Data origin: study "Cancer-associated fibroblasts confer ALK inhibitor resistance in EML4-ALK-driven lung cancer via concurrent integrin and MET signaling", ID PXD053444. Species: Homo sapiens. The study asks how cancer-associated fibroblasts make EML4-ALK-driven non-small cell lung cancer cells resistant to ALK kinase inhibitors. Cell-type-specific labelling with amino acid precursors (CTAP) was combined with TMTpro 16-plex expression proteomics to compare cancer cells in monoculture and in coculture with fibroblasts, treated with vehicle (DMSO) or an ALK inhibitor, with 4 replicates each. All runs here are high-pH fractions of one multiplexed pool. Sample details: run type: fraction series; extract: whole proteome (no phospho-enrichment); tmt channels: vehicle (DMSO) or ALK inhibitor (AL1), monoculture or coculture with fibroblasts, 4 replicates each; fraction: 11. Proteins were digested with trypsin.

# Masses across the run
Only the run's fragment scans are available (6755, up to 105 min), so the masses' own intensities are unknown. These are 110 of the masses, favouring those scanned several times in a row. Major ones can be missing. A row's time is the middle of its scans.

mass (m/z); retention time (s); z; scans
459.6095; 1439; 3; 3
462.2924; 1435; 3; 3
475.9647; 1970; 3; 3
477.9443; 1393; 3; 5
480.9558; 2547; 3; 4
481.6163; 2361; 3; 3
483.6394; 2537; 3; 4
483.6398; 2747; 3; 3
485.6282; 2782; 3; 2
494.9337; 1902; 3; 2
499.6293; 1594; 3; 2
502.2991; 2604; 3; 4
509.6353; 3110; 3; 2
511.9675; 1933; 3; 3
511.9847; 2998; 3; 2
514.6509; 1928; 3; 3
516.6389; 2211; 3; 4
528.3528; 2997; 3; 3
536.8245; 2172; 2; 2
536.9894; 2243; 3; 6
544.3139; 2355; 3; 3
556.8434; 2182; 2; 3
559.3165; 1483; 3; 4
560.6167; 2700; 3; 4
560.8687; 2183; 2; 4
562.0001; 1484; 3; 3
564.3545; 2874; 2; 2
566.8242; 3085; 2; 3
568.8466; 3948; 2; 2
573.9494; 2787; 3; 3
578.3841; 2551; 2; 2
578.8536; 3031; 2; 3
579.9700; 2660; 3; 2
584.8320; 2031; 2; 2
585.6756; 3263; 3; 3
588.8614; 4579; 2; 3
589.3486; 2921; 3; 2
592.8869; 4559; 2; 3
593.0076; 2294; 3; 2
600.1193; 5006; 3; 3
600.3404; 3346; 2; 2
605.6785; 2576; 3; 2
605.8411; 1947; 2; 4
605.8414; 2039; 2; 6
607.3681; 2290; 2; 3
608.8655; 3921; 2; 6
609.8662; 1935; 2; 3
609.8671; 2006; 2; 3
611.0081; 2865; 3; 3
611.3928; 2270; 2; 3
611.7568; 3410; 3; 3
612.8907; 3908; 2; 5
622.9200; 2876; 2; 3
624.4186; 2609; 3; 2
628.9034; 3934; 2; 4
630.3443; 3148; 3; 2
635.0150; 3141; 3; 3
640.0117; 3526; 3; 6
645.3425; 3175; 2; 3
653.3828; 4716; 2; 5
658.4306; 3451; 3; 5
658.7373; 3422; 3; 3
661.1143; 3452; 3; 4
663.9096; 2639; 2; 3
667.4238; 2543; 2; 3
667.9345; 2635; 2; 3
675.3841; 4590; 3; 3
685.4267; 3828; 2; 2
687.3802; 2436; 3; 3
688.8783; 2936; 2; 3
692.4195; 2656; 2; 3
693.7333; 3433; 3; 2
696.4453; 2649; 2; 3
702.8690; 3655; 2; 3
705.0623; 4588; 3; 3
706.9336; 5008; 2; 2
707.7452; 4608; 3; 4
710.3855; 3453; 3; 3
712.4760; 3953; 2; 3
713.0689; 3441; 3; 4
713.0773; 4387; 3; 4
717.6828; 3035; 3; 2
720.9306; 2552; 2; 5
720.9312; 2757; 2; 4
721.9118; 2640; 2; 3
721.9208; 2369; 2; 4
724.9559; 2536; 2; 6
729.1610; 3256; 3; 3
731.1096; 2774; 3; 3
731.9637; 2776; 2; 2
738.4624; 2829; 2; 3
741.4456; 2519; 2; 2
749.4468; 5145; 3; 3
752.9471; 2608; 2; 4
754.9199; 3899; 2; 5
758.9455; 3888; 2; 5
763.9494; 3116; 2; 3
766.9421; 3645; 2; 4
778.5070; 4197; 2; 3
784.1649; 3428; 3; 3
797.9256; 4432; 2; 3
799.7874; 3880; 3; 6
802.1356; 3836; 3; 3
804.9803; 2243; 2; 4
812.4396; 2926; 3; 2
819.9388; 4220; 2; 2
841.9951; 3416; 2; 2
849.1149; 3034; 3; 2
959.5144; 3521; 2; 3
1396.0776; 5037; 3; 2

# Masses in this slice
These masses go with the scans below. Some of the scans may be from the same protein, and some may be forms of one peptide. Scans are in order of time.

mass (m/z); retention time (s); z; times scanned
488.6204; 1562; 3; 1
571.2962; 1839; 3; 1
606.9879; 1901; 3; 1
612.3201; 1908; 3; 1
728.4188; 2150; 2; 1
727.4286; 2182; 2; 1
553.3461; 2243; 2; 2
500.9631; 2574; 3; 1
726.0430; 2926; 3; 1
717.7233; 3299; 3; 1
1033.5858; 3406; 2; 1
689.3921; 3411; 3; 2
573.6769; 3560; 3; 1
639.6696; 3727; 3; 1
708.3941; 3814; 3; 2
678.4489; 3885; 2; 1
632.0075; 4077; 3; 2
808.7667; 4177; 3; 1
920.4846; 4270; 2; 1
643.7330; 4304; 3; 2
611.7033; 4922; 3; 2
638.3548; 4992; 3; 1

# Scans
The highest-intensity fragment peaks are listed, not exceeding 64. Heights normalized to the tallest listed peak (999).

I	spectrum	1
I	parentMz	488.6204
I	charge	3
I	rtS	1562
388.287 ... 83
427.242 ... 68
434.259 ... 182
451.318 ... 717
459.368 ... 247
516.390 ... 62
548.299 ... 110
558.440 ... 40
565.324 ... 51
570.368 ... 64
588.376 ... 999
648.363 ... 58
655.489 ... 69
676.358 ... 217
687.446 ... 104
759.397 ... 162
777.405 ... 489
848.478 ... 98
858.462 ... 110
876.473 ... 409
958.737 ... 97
Annotated peaks:
451.318: y1
588.376: y2
687.446: y3
434.259: b1
548.299: b2
676.358: b3
777.405: b4
876.473: b5
570.368: y2-H2O
759.397: b4-H2O
858.462: b5-H2O
648.363: a3
848.478: a5
Candidate sequences:
* [+304.2071]-ENQTVHK[+304.2071], 99%
Protein: Glutaminase kidney isoform, mitochondrial (GLS, O94925)

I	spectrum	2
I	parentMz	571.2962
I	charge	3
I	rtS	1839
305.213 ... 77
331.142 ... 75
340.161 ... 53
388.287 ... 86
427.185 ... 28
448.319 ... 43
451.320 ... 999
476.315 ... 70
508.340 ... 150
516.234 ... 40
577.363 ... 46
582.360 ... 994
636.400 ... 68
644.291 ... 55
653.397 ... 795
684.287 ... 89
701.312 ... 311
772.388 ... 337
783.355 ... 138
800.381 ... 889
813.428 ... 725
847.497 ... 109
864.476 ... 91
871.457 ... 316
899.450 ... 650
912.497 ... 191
Annotated peaks:
451.320: y1
582.360: y2
653.397: y3
813.428: y4
912.497: y5
516.234: b4
644.291: b5
701.312: b6
800.381: b7
899.450: b8
684.287: b6-NH3
783.355: b7-NH3
772.388: a7
871.457: a8
331.142: VC[+57.0215]A internal
305.213: intact tag
Candidate sequences:
* QARC[+57.0215]QGVVC[+57.0215]AMK[+304.2071], 99%
Protein: Cold shock domain-containing protein E1 (CSDE1, O75534)

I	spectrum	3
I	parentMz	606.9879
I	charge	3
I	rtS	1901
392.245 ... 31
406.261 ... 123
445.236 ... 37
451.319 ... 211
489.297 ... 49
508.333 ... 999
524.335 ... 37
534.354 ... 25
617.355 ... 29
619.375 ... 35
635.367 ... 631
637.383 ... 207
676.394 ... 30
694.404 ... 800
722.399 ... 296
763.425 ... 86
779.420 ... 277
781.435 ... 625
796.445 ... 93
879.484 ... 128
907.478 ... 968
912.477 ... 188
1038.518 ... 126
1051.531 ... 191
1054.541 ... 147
Annotated peaks:
451.319: y1
637.383: y3
694.404: y4
781.435: y5
912.477: y6
406.261: b1
635.367: b3
722.399: b4
779.420: b5
907.478: b6
1038.518: b7
619.375: y3-H2O
676.394: y4-H2O
763.425: y5-H2O
489.297: b2-H2O
617.355: b3-H2O
879.484: a6
Candidate sequences:
* [+304.2071]-TTQSGQMSGEGK[+304.2071], 99%
Protein: Cleavage and polyadenylation specificity factor subunit 6 (CPSF6, Q16630)

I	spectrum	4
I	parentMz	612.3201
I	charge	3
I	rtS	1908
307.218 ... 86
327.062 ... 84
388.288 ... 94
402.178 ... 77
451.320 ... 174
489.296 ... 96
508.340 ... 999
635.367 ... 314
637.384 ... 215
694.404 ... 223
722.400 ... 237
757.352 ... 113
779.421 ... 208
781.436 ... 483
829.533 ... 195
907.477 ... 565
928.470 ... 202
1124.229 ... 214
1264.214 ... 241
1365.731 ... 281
Relative to scan 3, this peptide measures about 16.00 Da heavier. Shared peaks include that scan's b3, b4, b5, b6, y1, y3, y4 and y5. Shifted by that mass: scan 3's y6 to 928.470.
Annotated peaks:
451.320: y1
508.340: y2
637.384: y3
694.404: y4
781.436: y5
928.470: y6
635.367: b3
722.400: b4
779.421: b5
907.477: b6
489.296: b2-H2O
Candidate sequences:
* [+304.2071]-TTQSGQM[+15.9949]SGEGK[+304.2071], 99%
Protein: Cleavage and polyadenylation specificity factor subunit 6 (CPSF6, Q16630)

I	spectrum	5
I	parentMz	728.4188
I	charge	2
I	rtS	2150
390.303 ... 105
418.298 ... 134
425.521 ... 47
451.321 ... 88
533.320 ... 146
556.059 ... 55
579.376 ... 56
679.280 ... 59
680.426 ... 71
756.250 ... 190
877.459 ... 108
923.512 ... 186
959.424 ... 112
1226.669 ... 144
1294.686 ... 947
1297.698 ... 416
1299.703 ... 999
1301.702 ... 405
Annotated peaks:
451.321: y1
579.376: y2
680.426: y3
923.512: y5
418.298: b1
877.459: b5
390.303: a1
Candidate sequences:
* [+304.2071]-IDNETQK[+304.2071], 99%
Protein: Protein PML (PML, P29590)

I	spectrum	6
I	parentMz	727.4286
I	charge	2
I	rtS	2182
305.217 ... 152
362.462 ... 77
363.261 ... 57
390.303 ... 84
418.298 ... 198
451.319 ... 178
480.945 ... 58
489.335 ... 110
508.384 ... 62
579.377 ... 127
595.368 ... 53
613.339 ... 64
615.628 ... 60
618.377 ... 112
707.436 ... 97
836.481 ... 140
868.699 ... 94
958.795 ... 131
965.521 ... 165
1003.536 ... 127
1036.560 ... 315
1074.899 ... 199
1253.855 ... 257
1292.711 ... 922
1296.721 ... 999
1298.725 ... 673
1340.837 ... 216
Annotated peaks:
451.319: y1
579.377: y2
707.436: y3
836.481: y4
965.521: y5
1036.560: y6
418.298: b1
489.335: b2
618.377: b3
1003.536: b6
390.303: a1
Candidate sequences:
* [+304.2071]-LAEEQQK[+304.2071], 99%
Protein: Nucleolar transcription factor 1 (UBTF, P17480)

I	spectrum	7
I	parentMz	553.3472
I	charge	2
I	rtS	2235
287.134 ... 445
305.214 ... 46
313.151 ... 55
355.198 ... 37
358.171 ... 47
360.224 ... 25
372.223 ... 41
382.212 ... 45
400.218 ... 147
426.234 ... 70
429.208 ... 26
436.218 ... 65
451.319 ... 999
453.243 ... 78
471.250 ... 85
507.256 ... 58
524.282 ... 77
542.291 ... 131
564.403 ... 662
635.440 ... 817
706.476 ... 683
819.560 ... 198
Annotated peaks: no assignments
Candidate sequences: no peptide assigned

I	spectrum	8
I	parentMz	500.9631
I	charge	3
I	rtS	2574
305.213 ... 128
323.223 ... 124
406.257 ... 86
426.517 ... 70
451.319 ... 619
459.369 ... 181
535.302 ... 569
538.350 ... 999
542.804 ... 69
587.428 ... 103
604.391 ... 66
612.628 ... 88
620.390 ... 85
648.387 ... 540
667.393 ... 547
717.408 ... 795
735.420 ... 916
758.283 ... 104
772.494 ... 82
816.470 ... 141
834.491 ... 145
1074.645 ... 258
Annotated peaks:
451.319: y1
538.350: y2
667.393: y3
406.257: b1
535.302: b2
648.387: b3
735.420: b4
834.491: b5
717.408: b4-H2O
816.470: b5-H2O
620.390: a3
305.213: intact tag
Candidate sequences:
* [+304.2071]-TEISVESK[+304.2071], 99%
Protein: Twinfilin-2 (TWF2, Q6IBS0)

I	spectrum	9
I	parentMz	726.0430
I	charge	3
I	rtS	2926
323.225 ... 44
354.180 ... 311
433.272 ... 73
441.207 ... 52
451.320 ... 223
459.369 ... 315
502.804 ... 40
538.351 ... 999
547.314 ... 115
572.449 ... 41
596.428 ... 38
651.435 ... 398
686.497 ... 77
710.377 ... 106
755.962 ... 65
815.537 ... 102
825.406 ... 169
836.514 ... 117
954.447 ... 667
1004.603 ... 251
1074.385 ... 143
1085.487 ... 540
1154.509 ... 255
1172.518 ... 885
Annotated peaks:
451.320: y1
538.351: y2
651.435: y3
836.514: y5
1004.603: y7
502.804: y7++
433.272: b1
547.314: b2
710.377: b3
825.406: b4
954.447: b5
1085.487: b6
1172.518: b7
1154.509: b7-H2O
Candidate sequences:
* [+304.2071]-QNYDEMSPAGQISK[+304.2071], 99%
Protein: Golgin subfamily B member 1 (GOLGB1, Q14789)

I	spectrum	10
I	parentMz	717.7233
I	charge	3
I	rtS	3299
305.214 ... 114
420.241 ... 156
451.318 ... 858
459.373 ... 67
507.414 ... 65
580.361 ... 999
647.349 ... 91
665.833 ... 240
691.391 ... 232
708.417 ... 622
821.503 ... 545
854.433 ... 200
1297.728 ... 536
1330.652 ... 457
Annotated peaks:
451.318: y1
580.361: y2
708.417: y3
821.503: y4
1297.728: y8
420.241: b1
854.433: b4
1330.652: b8
665.833: b8++
691.391: y3-NH3
305.214: intact tag
Candidate sequences:
* [+304.2071]-DRYDSFIELQEK[+304.2071], 99%
Protein: Phenylalanine--tRNA ligase beta subunit (FARSB, Q9NSD9)

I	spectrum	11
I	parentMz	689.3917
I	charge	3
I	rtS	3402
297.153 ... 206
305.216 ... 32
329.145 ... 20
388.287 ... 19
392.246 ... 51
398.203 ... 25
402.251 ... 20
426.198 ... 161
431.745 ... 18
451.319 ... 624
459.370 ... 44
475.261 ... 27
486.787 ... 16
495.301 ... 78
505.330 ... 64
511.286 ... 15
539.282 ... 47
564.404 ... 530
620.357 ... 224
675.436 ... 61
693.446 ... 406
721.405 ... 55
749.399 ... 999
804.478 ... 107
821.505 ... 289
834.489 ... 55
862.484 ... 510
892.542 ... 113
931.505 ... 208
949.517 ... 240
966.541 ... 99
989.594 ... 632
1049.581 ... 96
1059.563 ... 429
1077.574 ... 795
Annotated peaks:
451.319: y1
564.404: y2
693.446: y3
821.505: y4
892.542: y5
989.594: y6
495.301: y6++
392.246: b1
505.330: b2
620.357: b3
749.399: b4
862.484: b5
949.517: b6
1077.574: b7
675.436: y3-H2O
804.478: y4-NH3
402.251: y4-H2O++
486.787: y6-NH3++
931.505: b6-H2O
1059.563: b7-H2O
721.405: a4
834.489: a5
1049.581: a7
297.153: QPA internal
329.145: AQE internal
426.198: PAQE internal
539.282: PAQEL internal
305.216: intact tag
Candidate sequences:
* [+304.2071]-SLDEISQPAQELK[+304.2071], 99%
Protein: Collagen alpha-3(VI) chain (COL6A3, P12111)

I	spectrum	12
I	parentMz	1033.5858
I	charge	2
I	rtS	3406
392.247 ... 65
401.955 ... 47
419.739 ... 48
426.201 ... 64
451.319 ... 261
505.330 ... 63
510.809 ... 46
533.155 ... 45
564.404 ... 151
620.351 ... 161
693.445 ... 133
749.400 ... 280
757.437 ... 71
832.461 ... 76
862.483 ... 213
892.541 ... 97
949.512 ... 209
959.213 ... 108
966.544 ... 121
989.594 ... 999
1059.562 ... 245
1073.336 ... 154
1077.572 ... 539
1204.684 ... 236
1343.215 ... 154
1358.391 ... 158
Same neutral mass as scan 11, at another charge and at about the same time. Recurring here: that scan's b5, b6, b7, y1, y2, y3, y5 and y6.
Annotated peaks:
451.319: y1
564.404: y2
693.445: y3
892.541: y5
989.594: y6
1204.684: y8
392.247: b1
505.330: b2
620.351: b3
749.400: b4
862.483: b5
949.512: b6
1077.572: b7
1059.562: b7-H2O
426.201: PAQE internal
Candidate sequences:
* [+304.2071]-SLDEISQPAQELK[+304.2071], 99%
Protein: Collagen alpha-3(VI) chain (COL6A3, P12111)

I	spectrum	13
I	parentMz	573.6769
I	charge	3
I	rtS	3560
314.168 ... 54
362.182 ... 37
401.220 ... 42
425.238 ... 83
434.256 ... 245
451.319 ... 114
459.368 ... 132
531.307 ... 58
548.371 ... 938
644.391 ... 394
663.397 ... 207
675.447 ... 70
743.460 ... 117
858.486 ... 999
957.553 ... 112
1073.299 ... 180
Annotated peaks:
451.319: y1
548.371: y2
663.397: y3
434.256: b1
531.307: b2
644.391: b3
743.460: b4
858.486: b5
957.553: b6
314.168: VDV internal
425.238: PLVD internal
Candidate sequences:
* [+304.2071]-EPLVDVVDPK[+304.2071], 99%
Protein: Protein arginine N-methyltransferase 1 (PRMT1, Q99873)

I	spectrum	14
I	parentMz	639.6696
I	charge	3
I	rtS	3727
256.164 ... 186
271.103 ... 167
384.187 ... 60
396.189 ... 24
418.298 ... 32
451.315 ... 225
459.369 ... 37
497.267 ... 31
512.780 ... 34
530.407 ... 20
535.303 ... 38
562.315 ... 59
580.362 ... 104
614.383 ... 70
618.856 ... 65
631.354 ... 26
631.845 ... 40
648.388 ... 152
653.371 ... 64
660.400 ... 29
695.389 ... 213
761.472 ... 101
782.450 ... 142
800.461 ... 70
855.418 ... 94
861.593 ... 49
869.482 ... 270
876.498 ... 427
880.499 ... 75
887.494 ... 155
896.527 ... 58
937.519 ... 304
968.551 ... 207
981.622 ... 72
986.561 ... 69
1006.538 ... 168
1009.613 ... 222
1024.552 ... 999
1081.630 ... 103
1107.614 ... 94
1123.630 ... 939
Annotated peaks:
451.315: y1
580.362: y2
695.389: y3
855.418: y4
535.303: b2
648.388: b3
761.472: b4
876.498: b5
Candidate sequences:
* [+304.2071]-ETLIDWC[+57.0215]DEK[+304.2071], 99%
Protein: Gephyrin (GPHN, Q9NQX3)

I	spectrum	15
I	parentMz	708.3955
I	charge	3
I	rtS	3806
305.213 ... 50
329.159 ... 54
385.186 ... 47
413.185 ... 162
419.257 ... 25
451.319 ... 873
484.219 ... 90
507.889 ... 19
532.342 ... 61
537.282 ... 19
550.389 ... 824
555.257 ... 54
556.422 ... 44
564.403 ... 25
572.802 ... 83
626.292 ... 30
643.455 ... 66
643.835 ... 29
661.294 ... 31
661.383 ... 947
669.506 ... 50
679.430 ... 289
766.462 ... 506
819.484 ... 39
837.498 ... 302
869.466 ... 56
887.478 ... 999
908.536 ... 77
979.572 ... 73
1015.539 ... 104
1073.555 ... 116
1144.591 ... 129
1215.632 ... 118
Annotated peaks:
451.319: y1
550.389: y2
679.430: y3
766.462: y4
837.498: y5
908.536: y6
979.572: y7
419.257: b1
532.342: b2
661.383: b3
887.478: b5
1073.555: b6
1144.591: b7
1215.632: b8
819.484: y5-H2O
869.466: b5-H2O
329.159: WAA internal
413.185: PEW internal
484.219: PEWA internal
555.257: PEWAA internal
626.292: PEWAAA internal
305.213: intact tag
Candidate sequences:
* [+304.2071]-NLEPEWAAAASEVK[+304.2071], 99%
Protein: Protein disulfide-isomerase A6 (PDIA6, Q15084)

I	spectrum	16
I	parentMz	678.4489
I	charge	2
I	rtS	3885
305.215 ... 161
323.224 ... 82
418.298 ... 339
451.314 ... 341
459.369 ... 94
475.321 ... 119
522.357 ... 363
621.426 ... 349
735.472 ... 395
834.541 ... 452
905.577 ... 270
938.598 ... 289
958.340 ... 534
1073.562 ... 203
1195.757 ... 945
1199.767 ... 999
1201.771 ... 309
Annotated peaks:
451.314: y1
522.357: y2
621.426: y3
938.598: y6
418.298: b1
475.321: b2
735.472: b4
834.541: b5
905.577: b6
305.215: intact tag
Candidate sequences:
* [+304.2071]-LGFLVAK[+304.2071], 99%
Protein: Alpha-aminoadipic semialdehyde synthase, mitochondrial (AASS, Q9UDR5) (or a close relative)

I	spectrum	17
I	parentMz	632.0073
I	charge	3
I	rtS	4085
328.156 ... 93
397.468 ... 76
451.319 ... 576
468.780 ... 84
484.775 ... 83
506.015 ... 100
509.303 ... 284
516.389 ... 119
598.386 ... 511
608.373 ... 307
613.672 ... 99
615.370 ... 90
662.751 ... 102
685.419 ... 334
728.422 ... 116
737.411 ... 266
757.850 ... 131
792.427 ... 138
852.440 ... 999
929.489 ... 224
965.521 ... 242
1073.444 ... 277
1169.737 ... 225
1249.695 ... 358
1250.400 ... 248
Annotated peaks:
451.319: y1
598.386: y2
685.419: y3
929.489: y5
509.303: b2
608.373: b3
737.411: b4
852.440: b5
965.521: b6
Candidate sequences:
* [+304.2071]-GFVEDLDESFK[+304.2071], 99%
Protein: Protein disulfide-isomerase TMX3 (TMX3, Q96JJ7)

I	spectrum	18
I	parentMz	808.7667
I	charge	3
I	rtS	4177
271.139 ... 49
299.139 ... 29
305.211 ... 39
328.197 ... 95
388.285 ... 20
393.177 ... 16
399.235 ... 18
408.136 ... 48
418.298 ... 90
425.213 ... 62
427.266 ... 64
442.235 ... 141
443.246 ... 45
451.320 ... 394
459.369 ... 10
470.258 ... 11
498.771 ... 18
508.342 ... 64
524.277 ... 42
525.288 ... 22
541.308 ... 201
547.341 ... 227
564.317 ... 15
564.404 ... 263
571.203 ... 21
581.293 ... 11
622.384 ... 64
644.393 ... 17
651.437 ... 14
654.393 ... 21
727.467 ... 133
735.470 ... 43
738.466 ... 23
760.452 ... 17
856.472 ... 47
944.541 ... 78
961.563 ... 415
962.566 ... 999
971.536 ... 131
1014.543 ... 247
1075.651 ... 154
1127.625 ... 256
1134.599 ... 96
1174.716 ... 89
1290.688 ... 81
Annotated peaks:
451.320: y1
564.404: y2
727.467: y3
971.536: y5
1134.599: y6
418.298: b1
547.341: b2
644.393: b3
856.472: b5
1014.543: b7
1127.625: b8
1290.688: b9
571.203: YYDE internal
581.293: PPDTGL internal
Candidate sequences:
* [+304.2071]-IEPPDTGLYYDEYLK[+304.2071], 99%
Protein: Nucleobindin-2 (NUCB2, P80303)

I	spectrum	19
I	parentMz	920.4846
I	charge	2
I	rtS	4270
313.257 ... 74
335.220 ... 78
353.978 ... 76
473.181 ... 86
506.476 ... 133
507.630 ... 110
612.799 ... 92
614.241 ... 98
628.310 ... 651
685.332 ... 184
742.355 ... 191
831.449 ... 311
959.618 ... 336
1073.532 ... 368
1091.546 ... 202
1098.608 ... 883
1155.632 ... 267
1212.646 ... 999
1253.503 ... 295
Annotated peaks:
628.310: y6
685.332: y7
742.355: y8
831.449: b5
1098.608: b8
1155.632: b9
1212.646: b10
Candidate sequences:
* [+304.2071]-NSPDLGPIGGPPNGML, 90%
Protein: a variant or close relative of Pumilio homolog 1 (PUM1, Q14671)

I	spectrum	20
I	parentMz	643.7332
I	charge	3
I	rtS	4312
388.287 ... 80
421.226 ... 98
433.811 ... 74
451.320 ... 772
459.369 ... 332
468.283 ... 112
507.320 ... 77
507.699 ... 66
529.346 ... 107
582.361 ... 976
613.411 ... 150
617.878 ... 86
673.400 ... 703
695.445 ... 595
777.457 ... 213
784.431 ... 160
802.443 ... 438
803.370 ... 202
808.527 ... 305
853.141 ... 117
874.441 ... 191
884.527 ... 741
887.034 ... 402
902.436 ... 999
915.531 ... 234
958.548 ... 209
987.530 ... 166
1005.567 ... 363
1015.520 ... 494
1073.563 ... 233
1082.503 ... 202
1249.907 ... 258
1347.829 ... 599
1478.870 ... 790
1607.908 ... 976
Annotated peaks:
451.320: y1
582.361: y2
695.445: y3
808.527: y4
468.283: b1
617.878: b8++
1347.829: b9
1478.870: b10
777.457: b4-NH3
1005.567: b6-NH3
Candidate sequences:
* [+304.2071]-YGRIVEVLLMK[+304.2071], 99%
Protein: RNA-binding motif protein, X chromosome (RBMX, P38159) (or a close relative)

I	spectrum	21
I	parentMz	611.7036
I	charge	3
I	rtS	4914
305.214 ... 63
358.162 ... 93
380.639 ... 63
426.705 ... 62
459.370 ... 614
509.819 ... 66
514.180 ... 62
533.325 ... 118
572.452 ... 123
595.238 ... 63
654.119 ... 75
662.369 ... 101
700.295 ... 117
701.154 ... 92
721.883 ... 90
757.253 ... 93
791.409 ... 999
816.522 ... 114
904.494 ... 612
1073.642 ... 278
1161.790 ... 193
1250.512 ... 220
Annotated peaks: no assignments
Candidate sequences: none found

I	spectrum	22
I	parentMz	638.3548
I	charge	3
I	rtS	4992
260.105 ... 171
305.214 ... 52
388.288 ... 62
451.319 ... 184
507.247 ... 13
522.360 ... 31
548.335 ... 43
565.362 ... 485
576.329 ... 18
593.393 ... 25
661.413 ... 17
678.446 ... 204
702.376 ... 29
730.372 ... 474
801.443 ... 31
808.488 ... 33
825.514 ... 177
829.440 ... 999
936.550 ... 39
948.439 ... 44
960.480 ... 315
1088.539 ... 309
Annotated peaks:
451.319: y1
565.362: y2
678.446: y3
825.514: y4
730.372: b3
829.440: b4
960.480: b5
1088.539: b6
548.335: y2-NH3
661.413: y3-NH3
808.488: y4-NH3
936.550: y5-NH3
702.376: a3
801.443: a4
260.105: MQ internal
305.214: intact tag
Candidate sequences:
* [+304.2071]-FDYVMQFLNK[+304.2071], 99%
Protein: Glutaminase kidney isoform, mitochondrial (GLS, O94925)

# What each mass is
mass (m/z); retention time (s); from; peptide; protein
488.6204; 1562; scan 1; [+304.2071]-ENQTVHK[+304.2071]; GLS
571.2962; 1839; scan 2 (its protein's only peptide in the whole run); QARC[+57.0215]QGVVC[+57.0215]AMK[+304.2071]; CSDE1 (rests on one peptide)
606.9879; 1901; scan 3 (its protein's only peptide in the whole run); [+304.2071]-TTQSGQMSGEGK[+304.2071]; CPSF6 (rests on one peptide)
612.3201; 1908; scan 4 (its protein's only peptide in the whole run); [+304.2071]-TTQSGQM[+15.9949]SGEGK[+304.2071]; CPSF6 (rests on one peptide)
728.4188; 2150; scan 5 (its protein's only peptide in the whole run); [+304.2071]-IDNETQK[+304.2071]; PML (rests on one peptide)
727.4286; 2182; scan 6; [+304.2071]-LAEEQQK[+304.2071]; UBTF
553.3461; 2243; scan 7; unassigned; -
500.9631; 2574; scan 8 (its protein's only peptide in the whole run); [+304.2071]-TEISVESK[+304.2071]; TWF2 (rests on one peptide)
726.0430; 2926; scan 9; [+304.2071]-QNYDEMSPAGQISK[+304.2071]; GOLGB1
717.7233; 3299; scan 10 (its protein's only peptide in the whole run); [+304.2071]-DRYDSFIELQEK[+304.2071]; FARSB (rests on one peptide)
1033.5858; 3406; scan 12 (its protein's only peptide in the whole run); [+304.2071]-SLDEISQPAQELK[+304.2071]; COL6A3 (rests on one peptide)
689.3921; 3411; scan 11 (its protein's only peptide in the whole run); [+304.2071]-SLDEISQPAQELK[+304.2071]; COL6A3 (rests on one peptide)
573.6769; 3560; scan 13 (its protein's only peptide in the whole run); [+304.2071]-EPLVDVVDPK[+304.2071]; PRMT1 (rests on one peptide)
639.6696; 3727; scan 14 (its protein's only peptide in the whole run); [+304.2071]-ETLIDWC[+57.0215]DEK[+304.2071]; GPHN (rests on one peptide)
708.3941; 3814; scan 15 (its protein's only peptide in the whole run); [+304.2071]-NLEPEWAAAASEVK[+304.2071]; PDIA6 (rests on one peptide)
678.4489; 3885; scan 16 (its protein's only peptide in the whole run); [+304.2071]-LGFLVAK[+304.2071]; AASS (or a close relative) (rests on one peptide)
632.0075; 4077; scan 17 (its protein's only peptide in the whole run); [+304.2071]-GFVEDLDESFK[+304.2071]; TMX3 (rests on one peptide)
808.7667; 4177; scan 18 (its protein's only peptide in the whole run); [+304.2071]-IEPPDTGLYYDEYLK[+304.2071]; NUCB2 (rests on one peptide)
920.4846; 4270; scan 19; [+304.2071]-NSPDLGPIGGPPNGML; a variant or close relative of PUM1
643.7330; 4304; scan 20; [+304.2071]-YGRIVEVLLMK[+304.2071]; RBMX (or a close relative)
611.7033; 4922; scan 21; unassigned; -
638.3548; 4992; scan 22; [+304.2071]-FDYVMQFLNK[+304.2071]; GLS

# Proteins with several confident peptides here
- Scans 1 and 22: 2 peptides of Glutaminase kidney isoform, mitochondrial (GLS, O94925). These scans cover residues 355-364 and 657-663 of its 669 residues.